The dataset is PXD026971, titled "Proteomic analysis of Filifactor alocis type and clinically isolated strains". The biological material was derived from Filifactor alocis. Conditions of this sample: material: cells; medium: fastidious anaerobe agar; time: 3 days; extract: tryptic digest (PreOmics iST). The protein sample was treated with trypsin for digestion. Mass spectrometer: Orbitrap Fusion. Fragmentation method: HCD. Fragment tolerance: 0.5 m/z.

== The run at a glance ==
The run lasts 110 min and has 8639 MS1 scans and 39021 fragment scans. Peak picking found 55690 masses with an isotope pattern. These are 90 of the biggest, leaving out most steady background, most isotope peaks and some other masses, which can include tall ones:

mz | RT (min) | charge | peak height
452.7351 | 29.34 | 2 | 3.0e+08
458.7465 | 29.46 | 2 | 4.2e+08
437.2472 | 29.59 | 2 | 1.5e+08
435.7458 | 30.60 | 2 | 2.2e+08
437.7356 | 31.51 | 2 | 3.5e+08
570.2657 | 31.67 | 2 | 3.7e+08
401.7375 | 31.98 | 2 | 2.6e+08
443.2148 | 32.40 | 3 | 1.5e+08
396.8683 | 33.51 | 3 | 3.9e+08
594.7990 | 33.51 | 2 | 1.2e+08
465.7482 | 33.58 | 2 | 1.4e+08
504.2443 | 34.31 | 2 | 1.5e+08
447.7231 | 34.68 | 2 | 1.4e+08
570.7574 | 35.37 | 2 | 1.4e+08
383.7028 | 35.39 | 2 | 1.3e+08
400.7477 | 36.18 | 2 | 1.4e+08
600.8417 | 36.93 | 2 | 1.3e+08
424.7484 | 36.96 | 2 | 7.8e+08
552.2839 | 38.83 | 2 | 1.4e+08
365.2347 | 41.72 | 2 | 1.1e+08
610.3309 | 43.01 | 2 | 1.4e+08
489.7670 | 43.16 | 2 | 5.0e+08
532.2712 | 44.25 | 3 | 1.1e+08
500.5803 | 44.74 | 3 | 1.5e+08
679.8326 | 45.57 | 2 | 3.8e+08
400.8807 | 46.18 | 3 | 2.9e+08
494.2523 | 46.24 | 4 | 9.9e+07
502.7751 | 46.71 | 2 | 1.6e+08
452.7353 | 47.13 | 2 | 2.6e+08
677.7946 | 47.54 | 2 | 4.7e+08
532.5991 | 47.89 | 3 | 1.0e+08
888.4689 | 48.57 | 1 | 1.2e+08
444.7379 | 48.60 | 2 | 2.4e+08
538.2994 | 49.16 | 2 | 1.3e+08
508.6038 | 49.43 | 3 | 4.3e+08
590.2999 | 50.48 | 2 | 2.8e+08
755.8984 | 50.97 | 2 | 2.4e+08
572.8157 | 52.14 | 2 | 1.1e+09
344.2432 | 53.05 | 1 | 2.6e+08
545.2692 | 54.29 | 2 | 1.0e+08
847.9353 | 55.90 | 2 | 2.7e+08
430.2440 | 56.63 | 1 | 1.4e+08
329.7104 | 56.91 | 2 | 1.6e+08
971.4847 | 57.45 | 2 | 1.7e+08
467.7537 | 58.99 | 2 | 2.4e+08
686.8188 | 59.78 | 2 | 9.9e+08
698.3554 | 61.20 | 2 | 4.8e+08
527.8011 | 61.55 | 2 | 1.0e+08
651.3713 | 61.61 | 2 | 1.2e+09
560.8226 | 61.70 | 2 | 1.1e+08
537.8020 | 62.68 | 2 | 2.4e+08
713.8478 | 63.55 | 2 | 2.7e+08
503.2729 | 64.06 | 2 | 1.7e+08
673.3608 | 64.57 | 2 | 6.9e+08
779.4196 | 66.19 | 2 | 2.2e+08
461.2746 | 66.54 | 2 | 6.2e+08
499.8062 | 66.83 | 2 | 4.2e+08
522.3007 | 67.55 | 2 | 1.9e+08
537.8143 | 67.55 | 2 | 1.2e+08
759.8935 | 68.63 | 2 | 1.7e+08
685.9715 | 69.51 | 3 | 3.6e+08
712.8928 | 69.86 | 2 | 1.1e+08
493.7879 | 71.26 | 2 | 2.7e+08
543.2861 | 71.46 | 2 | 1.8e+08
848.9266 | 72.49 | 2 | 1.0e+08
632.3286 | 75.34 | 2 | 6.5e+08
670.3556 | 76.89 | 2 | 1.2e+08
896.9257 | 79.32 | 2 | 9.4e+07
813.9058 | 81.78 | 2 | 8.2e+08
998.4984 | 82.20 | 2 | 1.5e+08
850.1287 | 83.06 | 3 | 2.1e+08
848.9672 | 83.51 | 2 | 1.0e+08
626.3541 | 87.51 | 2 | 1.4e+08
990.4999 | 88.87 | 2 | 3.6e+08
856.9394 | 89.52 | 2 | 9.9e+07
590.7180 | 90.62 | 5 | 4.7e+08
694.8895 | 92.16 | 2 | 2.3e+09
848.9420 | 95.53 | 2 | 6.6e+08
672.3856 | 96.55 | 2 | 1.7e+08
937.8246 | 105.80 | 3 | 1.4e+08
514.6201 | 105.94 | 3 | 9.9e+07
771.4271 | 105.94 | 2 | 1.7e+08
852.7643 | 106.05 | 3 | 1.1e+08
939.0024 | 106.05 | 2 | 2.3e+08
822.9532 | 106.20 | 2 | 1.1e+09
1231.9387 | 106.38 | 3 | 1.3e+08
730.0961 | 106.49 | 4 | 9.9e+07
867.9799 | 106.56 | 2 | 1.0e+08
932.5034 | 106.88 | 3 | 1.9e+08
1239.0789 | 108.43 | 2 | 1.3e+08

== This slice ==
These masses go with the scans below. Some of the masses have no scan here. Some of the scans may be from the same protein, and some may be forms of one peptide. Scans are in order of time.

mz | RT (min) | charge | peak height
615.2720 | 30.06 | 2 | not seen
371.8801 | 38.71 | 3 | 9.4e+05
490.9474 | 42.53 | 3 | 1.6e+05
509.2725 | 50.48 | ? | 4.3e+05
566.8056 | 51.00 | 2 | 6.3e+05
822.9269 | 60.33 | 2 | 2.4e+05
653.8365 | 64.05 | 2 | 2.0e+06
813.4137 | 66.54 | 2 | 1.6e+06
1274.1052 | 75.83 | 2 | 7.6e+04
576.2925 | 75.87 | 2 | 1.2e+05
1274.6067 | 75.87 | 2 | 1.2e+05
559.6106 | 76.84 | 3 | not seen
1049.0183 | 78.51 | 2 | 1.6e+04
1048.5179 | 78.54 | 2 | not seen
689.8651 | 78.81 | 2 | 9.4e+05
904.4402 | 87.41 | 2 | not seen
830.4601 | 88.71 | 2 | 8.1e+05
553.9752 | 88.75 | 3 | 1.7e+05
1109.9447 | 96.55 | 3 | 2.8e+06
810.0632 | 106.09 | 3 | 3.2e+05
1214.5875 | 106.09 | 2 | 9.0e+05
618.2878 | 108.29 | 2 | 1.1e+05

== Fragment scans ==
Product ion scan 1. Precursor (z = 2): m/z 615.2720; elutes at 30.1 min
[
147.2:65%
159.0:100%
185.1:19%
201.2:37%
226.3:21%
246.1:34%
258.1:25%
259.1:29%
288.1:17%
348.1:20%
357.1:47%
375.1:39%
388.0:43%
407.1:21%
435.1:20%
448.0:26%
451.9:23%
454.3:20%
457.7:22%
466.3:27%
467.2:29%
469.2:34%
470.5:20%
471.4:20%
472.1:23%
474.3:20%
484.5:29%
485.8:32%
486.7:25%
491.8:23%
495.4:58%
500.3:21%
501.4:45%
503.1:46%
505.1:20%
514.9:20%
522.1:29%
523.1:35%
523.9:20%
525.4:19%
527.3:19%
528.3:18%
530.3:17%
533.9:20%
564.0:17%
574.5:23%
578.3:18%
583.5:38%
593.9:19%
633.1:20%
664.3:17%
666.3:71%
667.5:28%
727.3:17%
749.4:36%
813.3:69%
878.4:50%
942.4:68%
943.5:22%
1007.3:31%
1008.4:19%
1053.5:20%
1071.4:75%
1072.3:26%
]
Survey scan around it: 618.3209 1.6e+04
Explained peaks:
147.2: y1
159.0: b2
246.1: y2
288.1: b3
375.1: y3
407.1: y6 2+
503.1: y4
564.0: b5
666.3: y5
667.5: y5 M+1
727.3: b6
813.3: y6
942.4: y7
943.5: y7 M+1
1071.4: y8
1072.3: y8 M+1
Candidate peptides:
1) SAEEM(+15.99)YQEVK | confident, 99%
Protein: Coenzyme A biosynthesis bifunctional protein CoaBC (coaBC, D6GR59)

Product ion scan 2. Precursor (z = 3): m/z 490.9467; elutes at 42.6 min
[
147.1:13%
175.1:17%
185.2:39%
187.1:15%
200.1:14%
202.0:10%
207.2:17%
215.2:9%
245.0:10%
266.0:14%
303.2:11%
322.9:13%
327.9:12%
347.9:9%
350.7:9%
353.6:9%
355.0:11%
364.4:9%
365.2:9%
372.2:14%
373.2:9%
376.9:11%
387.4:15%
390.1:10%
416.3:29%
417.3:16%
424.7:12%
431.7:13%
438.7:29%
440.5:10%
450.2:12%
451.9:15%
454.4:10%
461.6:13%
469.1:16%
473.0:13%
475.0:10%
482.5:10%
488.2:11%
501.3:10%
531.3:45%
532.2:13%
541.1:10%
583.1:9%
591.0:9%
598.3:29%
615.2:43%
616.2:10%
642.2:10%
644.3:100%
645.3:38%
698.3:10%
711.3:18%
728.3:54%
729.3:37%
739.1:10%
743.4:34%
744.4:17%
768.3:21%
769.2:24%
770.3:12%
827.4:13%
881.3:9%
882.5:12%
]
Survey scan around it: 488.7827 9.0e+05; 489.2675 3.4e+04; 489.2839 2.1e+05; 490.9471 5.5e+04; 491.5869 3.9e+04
Explained peaks:
175.1: y1
303.2: y2
365.2: b6 2+
372.2: b3 or y6 2+
416.3: y3
501.3: b4
531.3: y4
532.2: y4 M+1
615.2: b5
616.2: b5 M+1
644.3: y5
645.3: y5 M+1
728.3: b6
743.4: y6
744.4: y6 M+1
827.4: b7
Candidate peptides:
1) KQDENLVIDLKR | confident, 99%
Protein: Coenzyme A biosynthesis bifunctional protein CoaBC (coaBC, D6GR59)

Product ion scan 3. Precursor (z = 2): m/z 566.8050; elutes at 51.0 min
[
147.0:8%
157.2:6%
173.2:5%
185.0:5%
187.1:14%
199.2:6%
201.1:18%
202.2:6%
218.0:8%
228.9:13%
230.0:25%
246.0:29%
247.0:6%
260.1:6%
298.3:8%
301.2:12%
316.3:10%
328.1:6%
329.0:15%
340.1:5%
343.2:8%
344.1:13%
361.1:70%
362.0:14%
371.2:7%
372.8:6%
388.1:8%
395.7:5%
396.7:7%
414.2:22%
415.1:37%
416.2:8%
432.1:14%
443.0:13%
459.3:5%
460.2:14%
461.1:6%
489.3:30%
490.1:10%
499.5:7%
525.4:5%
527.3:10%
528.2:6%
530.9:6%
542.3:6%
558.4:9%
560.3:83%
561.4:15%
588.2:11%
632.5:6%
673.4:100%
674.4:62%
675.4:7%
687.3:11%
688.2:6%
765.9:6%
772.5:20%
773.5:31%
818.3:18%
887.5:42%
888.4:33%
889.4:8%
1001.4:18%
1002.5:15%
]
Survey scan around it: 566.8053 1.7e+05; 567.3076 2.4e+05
Explained peaks:
147.0: y1
218.0: a2
228.9: b2-NH3
246.0: b2
260.1: y2
343.2: b3-H2O
344.1: b3-NH3
361.1: b3
362.0: b3 M+1
371.2: y3-NH3
388.1: y3
432.1: a4
443.0: b4-NH3
460.2: b4
461.1: b4 M+1
489.3: y4
490.1: y4 M+1
542.3: y5-H2O
560.3: y5
561.4: y5 M+1
673.4: y6
772.5: y7
887.5: y8
1001.4: y9
1002.5: y9 M+1
Candidate peptides:
1) MNDVIATQIK | confident, 99%
Protein: Triosephosphate isomerase (tpiA, D6GSK7)

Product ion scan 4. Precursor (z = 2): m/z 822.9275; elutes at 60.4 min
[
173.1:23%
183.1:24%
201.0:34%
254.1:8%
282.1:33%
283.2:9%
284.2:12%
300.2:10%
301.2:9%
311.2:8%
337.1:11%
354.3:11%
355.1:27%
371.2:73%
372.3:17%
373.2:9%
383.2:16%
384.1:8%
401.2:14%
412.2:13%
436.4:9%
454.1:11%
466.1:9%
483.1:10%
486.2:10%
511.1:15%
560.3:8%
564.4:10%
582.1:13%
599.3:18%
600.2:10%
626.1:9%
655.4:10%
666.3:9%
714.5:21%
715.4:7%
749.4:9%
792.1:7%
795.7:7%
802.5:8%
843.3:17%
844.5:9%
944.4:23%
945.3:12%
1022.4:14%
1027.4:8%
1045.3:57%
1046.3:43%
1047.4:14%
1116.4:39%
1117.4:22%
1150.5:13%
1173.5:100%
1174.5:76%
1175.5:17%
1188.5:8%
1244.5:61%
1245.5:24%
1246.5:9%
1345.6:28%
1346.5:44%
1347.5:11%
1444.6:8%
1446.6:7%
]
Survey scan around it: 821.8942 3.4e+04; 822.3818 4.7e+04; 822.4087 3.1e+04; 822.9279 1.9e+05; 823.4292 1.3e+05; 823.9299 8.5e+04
Explained peaks:
173.1: a2
183.1: b2-H2O
201.0: b2
282.1: b3-H2O
300.2: b3
371.2: y3
372.3: y3 M+1
383.2: b4-H2O
401.2: b4
486.2: y4
511.1: b6-H2O
599.3: y5
600.2: b7
802.5: b9
843.3: y7
944.4: y8
945.3: y8 M+1
1027.4: y9-H2O
1045.3: y9
1116.4: y10
1117.4: y10 M+1
1173.5: y11
1174.5: y11 M+1
1244.5: y12
1245.5: y12 M+1
1345.6: y13
1444.6: y14
Candidate peptides:
1) VTVTAGATTEDIDPVR | confident, 99%
Protein: Coenzyme A biosynthesis bifunctional protein CoaBC (coaBC, D6GR59)

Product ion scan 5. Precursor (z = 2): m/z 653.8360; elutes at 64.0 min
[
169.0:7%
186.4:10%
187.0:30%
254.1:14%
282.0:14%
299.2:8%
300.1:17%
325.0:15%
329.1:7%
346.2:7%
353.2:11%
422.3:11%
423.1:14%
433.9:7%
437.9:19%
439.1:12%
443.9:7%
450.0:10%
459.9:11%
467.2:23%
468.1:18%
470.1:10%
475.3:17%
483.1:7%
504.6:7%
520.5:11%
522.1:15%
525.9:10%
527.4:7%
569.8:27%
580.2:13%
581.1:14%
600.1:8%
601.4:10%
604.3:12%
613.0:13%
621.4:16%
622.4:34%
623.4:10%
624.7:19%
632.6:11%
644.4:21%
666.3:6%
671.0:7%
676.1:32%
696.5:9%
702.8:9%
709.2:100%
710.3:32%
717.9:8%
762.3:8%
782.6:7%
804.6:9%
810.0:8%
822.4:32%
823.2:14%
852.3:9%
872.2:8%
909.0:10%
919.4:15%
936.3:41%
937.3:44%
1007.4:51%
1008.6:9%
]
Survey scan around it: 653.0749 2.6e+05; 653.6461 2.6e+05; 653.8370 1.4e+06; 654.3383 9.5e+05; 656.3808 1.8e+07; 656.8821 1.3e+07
Explained peaks:
169.0: b2-H2O
187.0: b2
300.1: b3
329.1: y3-NH3
346.2: y3
353.2: b4-H2O
467.2: b5-H2O
475.3: y4
504.6: y9 2+
604.3: y5-H2O
622.4: y5
623.4: y5 M+1
709.2: y6
710.3: y6 M+1
822.4: y7
823.2: y7 M+1
936.3: y8
1007.4: y9
Candidate peptides:
1) EGLANLSFEQAK | confident, 99%
Protein: Triosephosphate isomerase (tpiA, D6GSK7)

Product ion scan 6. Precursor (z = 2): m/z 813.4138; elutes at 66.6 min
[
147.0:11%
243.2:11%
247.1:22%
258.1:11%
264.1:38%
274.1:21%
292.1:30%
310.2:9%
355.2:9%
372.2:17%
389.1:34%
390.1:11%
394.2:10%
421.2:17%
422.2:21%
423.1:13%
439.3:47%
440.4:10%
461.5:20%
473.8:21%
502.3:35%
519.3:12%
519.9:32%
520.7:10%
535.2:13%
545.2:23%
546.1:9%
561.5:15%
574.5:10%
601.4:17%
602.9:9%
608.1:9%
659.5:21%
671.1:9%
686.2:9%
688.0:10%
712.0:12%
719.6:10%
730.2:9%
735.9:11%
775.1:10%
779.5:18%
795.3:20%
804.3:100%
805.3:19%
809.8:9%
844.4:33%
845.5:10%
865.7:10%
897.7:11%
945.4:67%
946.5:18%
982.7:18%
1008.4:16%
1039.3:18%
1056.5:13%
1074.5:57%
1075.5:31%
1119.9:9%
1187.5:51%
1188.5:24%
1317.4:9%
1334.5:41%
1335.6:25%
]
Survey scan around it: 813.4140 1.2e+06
Explained peaks:
147.0: y1
258.1: y2-NH3
264.1: a2
274.1: b2-H2O
292.1: b2
372.2: y3-NH3
389.1: y3
390.1: y3 M+1
421.2: b3-H2O
422.2: b3-NH3
439.3: b3
440.4: b3 M+1
502.3: y4
535.2: b4-NH3
601.4: y5
730.2: y6
804.3: parent-H2O 2+
844.4: y7
845.5: y7 M+1
945.4: y8
946.5: y8 M+1
1008.4: b8-NH3
1056.5: y9-H2O
1074.5: y9
1075.5: y9 M+1
1187.5: y10
1188.5: y10 M+1
1334.5: y11
1335.6: y11 M+1
Candidate peptides:
1) QYFLETNEVINQK | confident, 99%
Protein: Triosephosphate isomerase (tpiA, D6GSK7)

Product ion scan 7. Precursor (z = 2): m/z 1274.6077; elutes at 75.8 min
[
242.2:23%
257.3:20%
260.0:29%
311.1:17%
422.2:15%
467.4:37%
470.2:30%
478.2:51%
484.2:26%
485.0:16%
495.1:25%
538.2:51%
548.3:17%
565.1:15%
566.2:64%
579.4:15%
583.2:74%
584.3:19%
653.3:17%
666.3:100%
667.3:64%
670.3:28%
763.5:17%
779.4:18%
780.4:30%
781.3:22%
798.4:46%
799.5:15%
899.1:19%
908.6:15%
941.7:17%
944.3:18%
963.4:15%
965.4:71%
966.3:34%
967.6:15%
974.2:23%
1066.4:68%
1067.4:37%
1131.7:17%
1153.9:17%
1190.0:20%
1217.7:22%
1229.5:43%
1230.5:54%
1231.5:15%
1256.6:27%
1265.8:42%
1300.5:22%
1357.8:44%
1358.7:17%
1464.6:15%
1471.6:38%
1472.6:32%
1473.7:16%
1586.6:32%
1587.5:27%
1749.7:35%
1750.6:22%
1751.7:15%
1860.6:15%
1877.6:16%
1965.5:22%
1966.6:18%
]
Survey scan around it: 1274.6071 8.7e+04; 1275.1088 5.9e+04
Explained peaks:
242.2: b3 or y2-H2O
260.0: y2
478.2: y4
484.2: b5
565.1: b6-H2O
566.2: b6-NH3
579.4: y5
583.2: b6
584.3: b6 M+1
653.3: b7-NH3
666.3: y6
670.3: b7
779.4: y7
780.4: b8-H2O
798.4: b8
799.5: b8 M+1
944.3: b9-NH3
965.4: y9
966.3: y9 M+1
1066.4: y10
1067.4: y10 M+1
1217.7: y23 2+
1229.5: y11
1300.5: y12 or b13-H2O
1357.8: y13
1358.7: y13 M+1
1464.6: b14-NH3
1471.6: y14
1472.6: y14 M+1
1586.6: y15
1587.5: y15 M+1
1749.7: y16
1750.6: y16 M+1
Candidate peptides:
1) LGAQNVSQYDNGAYTGEISTSMLK as its M+1 isotope | confident, 99%
Protein: Triosephosphate isomerase (tpiA, D6GSK7)

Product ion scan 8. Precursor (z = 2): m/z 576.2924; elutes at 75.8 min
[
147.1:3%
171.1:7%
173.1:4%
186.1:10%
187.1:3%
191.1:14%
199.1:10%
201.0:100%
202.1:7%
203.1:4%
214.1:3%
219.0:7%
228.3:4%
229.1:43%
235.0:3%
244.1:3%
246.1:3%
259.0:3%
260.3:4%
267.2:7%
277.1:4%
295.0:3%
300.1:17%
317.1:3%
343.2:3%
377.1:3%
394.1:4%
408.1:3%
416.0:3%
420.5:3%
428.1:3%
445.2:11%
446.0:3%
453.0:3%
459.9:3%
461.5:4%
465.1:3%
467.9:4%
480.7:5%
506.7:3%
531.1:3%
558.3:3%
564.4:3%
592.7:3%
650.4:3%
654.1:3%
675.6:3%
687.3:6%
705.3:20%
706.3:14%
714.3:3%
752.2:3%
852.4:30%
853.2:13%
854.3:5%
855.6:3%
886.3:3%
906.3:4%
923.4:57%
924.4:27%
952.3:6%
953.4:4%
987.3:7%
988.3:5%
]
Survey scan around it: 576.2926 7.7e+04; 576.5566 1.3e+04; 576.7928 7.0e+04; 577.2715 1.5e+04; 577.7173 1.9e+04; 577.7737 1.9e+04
Explained peaks:
147.1: y1
201.0: a2
229.1: b2
260.3: y2
300.1: b3
445.2: y4
687.3: y6-H2O
705.3: y6
852.4: y7
853.2: y7 M+1
923.4: y8
924.4: y8 M+1
Candidate peptides:
1) DIAFEMGQLK | fairly confident, 90%
Protein: Coenzyme A biosynthesis bifunctional protein CoaBC (coaBC, D6GR59)

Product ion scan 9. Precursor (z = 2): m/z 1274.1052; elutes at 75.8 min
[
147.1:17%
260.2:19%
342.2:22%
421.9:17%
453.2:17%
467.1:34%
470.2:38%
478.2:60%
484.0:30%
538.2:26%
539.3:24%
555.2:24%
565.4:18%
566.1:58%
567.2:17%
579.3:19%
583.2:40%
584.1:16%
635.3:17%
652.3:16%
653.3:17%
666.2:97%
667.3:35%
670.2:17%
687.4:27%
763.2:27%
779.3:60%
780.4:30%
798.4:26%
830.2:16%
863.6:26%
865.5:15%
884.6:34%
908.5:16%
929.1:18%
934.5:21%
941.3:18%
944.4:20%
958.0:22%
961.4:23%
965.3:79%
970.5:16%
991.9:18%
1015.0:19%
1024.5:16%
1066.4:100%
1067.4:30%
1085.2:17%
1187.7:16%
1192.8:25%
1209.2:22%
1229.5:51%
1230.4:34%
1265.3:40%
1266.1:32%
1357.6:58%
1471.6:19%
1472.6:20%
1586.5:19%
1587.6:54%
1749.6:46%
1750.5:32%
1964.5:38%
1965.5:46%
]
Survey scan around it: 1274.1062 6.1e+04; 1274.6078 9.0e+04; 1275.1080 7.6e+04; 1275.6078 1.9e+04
Explained peaks:
147.1: y1
260.2: y2
342.2: a4
467.1: b5-NH3
478.2: y4
484.0: b5
555.2: a6
566.1: b6-NH3
567.2: b6-NH3 M+1
579.3: y5
583.2: b6
584.1: b6 M+1
652.3: b7-H2O
653.3: b7-NH3
666.2: y6
667.3: y6 M+1
670.2: b7
779.3: y7
780.4: y7 M+1
798.4: b8
908.5: y8
944.4: b9-NH3
961.4: b9
965.3: y9
1066.4: y10
1067.4: y10 M+1
1229.5: y11
1230.4: y11 M+1
1265.3: parent-H2O 2+
1357.6: y13
1471.6: y14
1472.6: y14 M+1
1586.5: y15
1749.6: y16
1750.5: y16 M+1
Candidate peptides:
1) LGAQNVSQYDNGAYTGEISTSMLK | confident, 99%
Protein: Triosephosphate isomerase (tpiA, D6GSK7)

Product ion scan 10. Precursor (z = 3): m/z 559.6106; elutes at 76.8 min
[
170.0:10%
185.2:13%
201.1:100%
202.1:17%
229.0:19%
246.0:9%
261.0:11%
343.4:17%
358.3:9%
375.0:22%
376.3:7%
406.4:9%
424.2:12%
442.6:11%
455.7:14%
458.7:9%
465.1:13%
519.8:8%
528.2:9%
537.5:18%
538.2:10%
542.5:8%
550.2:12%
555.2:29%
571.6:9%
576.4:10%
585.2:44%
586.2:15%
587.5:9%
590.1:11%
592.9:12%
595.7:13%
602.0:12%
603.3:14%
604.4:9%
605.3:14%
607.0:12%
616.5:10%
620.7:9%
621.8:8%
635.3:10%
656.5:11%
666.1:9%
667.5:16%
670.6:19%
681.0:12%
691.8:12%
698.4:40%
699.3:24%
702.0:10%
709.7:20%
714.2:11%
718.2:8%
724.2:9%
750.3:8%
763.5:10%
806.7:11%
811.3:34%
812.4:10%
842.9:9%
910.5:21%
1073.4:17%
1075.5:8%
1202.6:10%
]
Explained peaks:
201.1: a2
229.0: b2
406.4: y7 2+
455.7: y8 2+
528.2: y4
537.5: y9 2+ or b9-H2O 2+
585.2: y5
586.2: y5 M+1
602.0: y10 2+
603.3: b5
667.5: y11 2+
698.4: y6
699.3: y6 M+1
724.2: y12 2+
811.3: y7
812.4: y7 M+1
910.5: y8
1073.4: y9 or b9-H2O
1202.6: y10
Candidate peptides:
1) DLNMEYVILGHSER as its M+1 isotope | confident, 99%
Protein: Triosephosphate isomerase (tpiA, D6GSK7)

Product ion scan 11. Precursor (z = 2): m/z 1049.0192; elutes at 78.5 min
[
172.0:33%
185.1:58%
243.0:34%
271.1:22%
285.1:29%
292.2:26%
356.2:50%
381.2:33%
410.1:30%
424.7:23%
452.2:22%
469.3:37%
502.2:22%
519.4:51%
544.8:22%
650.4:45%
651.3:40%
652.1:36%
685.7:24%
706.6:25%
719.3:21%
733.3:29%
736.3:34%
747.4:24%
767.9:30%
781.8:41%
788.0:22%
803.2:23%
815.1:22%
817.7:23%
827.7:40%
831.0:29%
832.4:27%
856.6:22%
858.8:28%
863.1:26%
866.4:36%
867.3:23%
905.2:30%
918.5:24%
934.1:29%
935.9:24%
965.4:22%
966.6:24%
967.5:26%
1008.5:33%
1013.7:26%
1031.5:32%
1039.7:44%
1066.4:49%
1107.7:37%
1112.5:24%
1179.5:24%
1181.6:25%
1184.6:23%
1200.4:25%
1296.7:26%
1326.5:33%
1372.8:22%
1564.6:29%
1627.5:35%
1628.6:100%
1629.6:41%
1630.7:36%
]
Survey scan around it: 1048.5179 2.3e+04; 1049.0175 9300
Explained peaks:
185.1: b2
271.1: a3
356.2: b4
452.2: b5-NH3
469.3: b5
502.2: y5-NH3
519.4: y5
650.4: y6
965.4: y9
1039.7: parent-H2O 2+
1066.4: y10
1179.5: y11
1326.5: y12
1627.5: y15
Candidate peptides:
1) IANGIADDM(+15.99)ITTTIMATEAK as its M+1 isotope | fairly confident, 90%
Protein: Coenzyme A biosynthesis bifunctional protein CoaBC (coaBC, D6GR59)

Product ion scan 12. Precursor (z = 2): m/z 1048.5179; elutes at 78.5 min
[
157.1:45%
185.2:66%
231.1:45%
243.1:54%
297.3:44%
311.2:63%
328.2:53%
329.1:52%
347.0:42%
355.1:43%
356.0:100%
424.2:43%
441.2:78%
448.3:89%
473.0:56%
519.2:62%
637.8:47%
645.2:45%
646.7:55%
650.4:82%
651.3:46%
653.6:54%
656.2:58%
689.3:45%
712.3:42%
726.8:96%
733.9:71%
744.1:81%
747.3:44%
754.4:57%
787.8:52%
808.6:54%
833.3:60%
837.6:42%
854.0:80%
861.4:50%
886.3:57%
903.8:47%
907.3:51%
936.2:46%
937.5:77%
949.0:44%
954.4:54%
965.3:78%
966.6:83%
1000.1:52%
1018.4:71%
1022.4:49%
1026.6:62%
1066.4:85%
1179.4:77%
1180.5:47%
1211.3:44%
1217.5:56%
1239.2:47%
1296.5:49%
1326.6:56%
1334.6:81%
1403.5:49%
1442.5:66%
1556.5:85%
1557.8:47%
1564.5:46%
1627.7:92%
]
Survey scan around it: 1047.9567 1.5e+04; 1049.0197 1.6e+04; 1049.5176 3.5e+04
Explained peaks:
157.1: a2
185.2: b2
347.0: y3
356.0: b4
448.3: y4
519.2: y5
650.4: y6
965.3: y9
1066.4: y10
1179.4: y11
1180.5: y11 M+1
1326.6: y12
1556.5: y14
1627.7: y15
Candidate peptides:
1) IANGIADDM(+15.99)ITTTIMATEAK | confident, 99%
Protein: Coenzyme A biosynthesis bifunctional protein CoaBC (coaBC, D6GR59)

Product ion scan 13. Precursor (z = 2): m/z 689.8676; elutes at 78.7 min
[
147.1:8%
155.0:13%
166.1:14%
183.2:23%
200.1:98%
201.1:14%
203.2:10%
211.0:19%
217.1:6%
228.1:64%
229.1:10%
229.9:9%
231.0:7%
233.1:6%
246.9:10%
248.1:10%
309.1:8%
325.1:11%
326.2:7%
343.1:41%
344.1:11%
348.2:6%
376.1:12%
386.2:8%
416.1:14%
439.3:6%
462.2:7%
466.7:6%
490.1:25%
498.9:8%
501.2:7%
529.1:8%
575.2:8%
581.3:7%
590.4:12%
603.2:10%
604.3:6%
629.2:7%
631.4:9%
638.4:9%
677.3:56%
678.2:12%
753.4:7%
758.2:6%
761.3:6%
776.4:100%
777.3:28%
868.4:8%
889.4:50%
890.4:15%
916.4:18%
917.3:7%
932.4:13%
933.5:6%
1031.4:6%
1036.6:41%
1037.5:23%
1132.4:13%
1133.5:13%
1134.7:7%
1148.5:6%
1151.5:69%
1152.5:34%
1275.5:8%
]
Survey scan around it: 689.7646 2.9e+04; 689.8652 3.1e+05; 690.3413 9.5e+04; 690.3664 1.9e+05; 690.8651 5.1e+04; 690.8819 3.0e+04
Explained peaks:
147.1: y1
200.1: a2
211.0: b2-NH3
228.1: b2
248.1: y2
325.1: b3-H2O
343.1: b3
462.2: a4
490.1: b4
575.2: a5
590.4: y5
603.2: b5
677.3: y6
678.2: y6 M+1
761.3: a7
776.4: y7
777.3: y7 M+1
889.4: y8
890.4: y8 M+1
1036.6: y9
1037.5: y9 M+1
1151.5: y10
1152.5: y10 M+1
Candidate peptides:
1) NLDFIVSNDLTK | confident, 99%
Protein: Coenzyme A biosynthesis bifunctional protein CoaBC (coaBC, D6GR59)

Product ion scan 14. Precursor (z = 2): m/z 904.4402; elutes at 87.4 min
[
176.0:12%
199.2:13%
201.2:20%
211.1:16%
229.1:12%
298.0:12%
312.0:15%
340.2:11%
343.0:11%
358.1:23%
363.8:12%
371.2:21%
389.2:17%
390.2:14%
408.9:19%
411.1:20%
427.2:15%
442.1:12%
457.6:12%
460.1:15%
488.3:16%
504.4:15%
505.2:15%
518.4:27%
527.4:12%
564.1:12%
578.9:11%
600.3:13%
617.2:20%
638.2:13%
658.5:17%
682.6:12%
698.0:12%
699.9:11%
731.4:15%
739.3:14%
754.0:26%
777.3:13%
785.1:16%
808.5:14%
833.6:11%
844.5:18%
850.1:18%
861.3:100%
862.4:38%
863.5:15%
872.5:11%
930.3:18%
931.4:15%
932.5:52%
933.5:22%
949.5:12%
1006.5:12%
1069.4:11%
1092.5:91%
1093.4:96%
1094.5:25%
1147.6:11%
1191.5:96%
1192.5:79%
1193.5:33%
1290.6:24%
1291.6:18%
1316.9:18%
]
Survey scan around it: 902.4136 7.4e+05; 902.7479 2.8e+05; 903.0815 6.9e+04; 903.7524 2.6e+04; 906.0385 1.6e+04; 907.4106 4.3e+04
Explained peaks:
201.2: a2
211.1: b2-H2O
229.1: b2
340.2: b3-H2O
358.1: b3
504.4: y4
617.2: b5 or y5
861.3: y7
862.4: y7 M+1
932.5: y8
933.5: y8 M+1
1092.5: y9
1191.5: y10
1192.5: y10 M+1
1290.6: y11
1291.6: y11 M+1
Candidate peptides:
1) EVEC(+57.02)VVC(+57.02)APFISLER | confident, 99%
Protein: Triosephosphate isomerase (tpiA, D6GSK7)

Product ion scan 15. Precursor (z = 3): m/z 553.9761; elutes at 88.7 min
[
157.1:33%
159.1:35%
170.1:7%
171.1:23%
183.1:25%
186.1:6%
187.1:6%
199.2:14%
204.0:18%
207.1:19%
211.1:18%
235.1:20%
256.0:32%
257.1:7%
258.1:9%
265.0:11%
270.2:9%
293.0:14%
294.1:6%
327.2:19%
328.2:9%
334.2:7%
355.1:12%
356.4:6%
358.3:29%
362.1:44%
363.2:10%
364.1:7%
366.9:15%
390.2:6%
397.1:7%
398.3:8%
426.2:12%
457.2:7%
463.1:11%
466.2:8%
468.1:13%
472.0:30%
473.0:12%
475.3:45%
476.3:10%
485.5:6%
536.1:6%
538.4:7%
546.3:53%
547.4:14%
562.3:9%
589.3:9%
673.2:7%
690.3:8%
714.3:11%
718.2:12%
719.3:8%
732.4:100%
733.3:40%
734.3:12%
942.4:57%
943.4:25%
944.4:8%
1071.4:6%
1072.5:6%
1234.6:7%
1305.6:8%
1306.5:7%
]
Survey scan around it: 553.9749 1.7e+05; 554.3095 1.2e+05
Explained peaks:
157.1: b2
159.1: immonium W
186.1: y2-H2O
187.1: y2-NH3
204.0: y2
256.0: b3
327.2: a4
355.1: b4
362.1: y4
363.2: y4 M+1
366.9: y7 2+
426.2: b5
457.2: y5-H2O
472.0: y9 2+
475.3: y5
476.3: y5 M+1
546.3: y6
547.4: y6 M+1
589.3: b6
690.3: a7
714.3: y7-H2O
718.2: b7
732.4: y7
733.3: y7 M+1
942.4: y9
943.4: y9 M+1
1071.4: y10
1234.6: y11
1305.6: y12
1306.5: y12 M+1
Candidate peptides:
1) GVVVAYEPIWAIGTGK | confident, 99%
Protein: Triosephosphate isomerase (tpiA, D6GSK7)

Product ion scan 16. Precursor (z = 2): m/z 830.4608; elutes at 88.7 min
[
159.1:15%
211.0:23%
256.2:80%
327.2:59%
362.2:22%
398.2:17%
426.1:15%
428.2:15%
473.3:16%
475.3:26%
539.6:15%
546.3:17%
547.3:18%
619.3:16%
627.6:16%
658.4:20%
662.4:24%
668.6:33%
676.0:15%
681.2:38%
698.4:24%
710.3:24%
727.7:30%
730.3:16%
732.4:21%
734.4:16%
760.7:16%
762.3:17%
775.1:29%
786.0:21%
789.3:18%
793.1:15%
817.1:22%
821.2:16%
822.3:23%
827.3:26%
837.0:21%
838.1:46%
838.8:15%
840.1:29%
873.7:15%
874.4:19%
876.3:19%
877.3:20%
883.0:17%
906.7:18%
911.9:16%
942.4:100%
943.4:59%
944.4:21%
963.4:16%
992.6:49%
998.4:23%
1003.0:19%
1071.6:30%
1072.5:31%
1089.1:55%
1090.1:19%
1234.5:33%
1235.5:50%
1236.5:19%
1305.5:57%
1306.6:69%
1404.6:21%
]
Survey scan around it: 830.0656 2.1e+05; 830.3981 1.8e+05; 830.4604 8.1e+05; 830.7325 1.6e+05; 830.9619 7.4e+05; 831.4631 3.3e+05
The same neutral mass as scan 15, in a different charge state and at about the same time. Shared peaks include that scan's y4, y5, y6, y7, y9, y10, y11 and y12.
Explained peaks:
159.1: immonium W
256.2: b3
327.2: a4
362.2: y4
398.2: a5
426.1: b5
475.3: y5
546.3: y6
732.4: y7
942.4: y9
943.4: y9 M+1
1071.6: y10
1234.5: y11
1305.5: y12
1404.6: y13
Candidate peptides:
1) GVVVAYEPIWAIGTGK | confident, 99%
Protein: Triosephosphate isomerase (tpiA, D6GSK7)

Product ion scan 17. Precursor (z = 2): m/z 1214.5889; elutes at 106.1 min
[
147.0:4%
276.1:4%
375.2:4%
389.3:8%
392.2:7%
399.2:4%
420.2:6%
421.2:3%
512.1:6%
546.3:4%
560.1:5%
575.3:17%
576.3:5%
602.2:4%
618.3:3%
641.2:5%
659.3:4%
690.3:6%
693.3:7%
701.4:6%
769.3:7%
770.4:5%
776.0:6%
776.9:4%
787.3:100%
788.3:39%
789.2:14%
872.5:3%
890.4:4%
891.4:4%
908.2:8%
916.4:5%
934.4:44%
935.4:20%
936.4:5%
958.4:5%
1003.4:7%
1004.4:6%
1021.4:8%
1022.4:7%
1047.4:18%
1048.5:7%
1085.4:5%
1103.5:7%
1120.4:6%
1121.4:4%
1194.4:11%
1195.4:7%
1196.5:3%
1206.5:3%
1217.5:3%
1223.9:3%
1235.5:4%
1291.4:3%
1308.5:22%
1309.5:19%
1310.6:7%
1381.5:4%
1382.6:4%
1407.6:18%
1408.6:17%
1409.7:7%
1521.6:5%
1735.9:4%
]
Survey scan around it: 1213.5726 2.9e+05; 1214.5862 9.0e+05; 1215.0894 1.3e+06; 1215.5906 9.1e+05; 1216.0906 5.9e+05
Explained peaks:
147.0: y1
276.1: y2
389.3: y3
392.2: a5
420.2: b5
560.1: b7-H2O
575.3: y5
576.3: y5 M+1
690.3: y6
693.3: b8
769.3: y7-H2O
787.3: y7
788.3: y7 M+1
890.4: b10-H2O
908.2: b10
916.4: y8-H2O
934.4: y8
935.4: y8 M+1
1003.4: b11-H2O
1021.4: b11
1047.4: y9
1048.5: y9 M+1
1103.5: b12-NH3
1120.4: b12
1121.4: b12 M+1
1194.4: y10
1195.4: y10 M+1
1217.5: b13-NH3
1291.4: y11-NH3
1308.5: y11
1309.5: y11 M+1
1381.5: b14
1382.6: b14 M+1
1407.6: y12
1408.6: y12 M+1
1735.9: y15
Candidate peptides:
1) SGAGFGTDTNIVNFLFPDGEIEK | confident, 99%
Protein: Coenzyme A biosynthesis bifunctional protein CoaBC (coaBC, D6GR59)

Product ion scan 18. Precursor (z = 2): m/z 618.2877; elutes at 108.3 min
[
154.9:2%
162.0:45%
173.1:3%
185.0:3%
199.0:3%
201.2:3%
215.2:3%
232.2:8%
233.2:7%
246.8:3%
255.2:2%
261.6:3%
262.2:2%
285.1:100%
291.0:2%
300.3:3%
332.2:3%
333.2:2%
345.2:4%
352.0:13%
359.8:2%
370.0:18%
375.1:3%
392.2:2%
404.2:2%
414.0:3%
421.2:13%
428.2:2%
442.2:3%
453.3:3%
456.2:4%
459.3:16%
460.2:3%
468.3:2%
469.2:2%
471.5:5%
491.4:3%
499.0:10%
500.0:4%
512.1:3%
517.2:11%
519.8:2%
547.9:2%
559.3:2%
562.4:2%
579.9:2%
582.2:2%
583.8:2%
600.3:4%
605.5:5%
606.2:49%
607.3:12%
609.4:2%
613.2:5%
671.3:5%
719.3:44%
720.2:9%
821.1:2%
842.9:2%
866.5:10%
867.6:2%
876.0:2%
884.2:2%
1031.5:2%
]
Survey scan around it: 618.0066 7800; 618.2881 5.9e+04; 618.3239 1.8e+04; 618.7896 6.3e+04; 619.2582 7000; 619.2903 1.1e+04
Explained peaks: no ion series assigned
Candidate peptides: no confident match

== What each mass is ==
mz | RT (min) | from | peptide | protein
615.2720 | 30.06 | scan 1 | SAEEM(+15.99)YQEVK | coaBC
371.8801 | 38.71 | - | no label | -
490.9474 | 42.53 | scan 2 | KQDENLVIDLKR | coaBC
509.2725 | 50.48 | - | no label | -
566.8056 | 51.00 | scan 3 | MNDVIATQIK | tpiA
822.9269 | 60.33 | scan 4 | VTVTAGATTEDIDPVR | coaBC
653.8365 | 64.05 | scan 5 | EGLANLSFEQAK | tpiA
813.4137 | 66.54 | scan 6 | QYFLETNEVINQK | tpiA
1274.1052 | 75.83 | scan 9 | LGAQNVSQYDNGAYTGEISTSMLK | tpiA
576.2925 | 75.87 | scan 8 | DIAFEMGQLK | coaBC
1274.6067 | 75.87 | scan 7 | LGAQNVSQYDNGAYTGEISTSMLK as its M+1 isotope | tpiA
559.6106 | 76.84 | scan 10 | DLNMEYVILGHSER as its M+1 isotope | tpiA
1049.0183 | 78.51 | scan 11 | IANGIADDM(+15.99)ITTTIMATEAK as its M+1 isotope | coaBC
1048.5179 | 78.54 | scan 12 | IANGIADDM(+15.99)ITTTIMATEAK | coaBC
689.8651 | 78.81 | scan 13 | NLDFIVSNDLTK | coaBC
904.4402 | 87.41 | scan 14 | EVEC(+57.02)VVC(+57.02)APFISLER | tpiA
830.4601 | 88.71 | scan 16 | GVVVAYEPIWAIGTGK | tpiA
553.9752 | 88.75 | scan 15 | GVVVAYEPIWAIGTGK | tpiA
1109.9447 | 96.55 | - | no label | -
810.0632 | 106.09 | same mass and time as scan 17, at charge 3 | SGAGFGTDTNIVNFLFPDGEIEK | coaBC
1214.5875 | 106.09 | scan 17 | SGAGFGTDTNIVNFLFPDGEIEK | coaBC
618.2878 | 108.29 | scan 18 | no label | -

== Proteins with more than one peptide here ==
- Scans 1, 2, 4, 8, 11, 12, 13 and 17: 7 peptides of Coenzyme A biosynthesis bifunctional protein CoaBC (coaBC, D6GR59). These scans cover residues 95-114, 188-203, 251-260, 290-301, 304-313 and 341-375 of its 400 residues.
- Scans 3, 5, 6, 7, 9, 10, 14, 15 and 16: 7 peptides of Triosephosphate isomerase (tpiA, D6GSK7). These scans cover residues 34-48, 60-97, 99-111 and 138-175 of its 249 residues.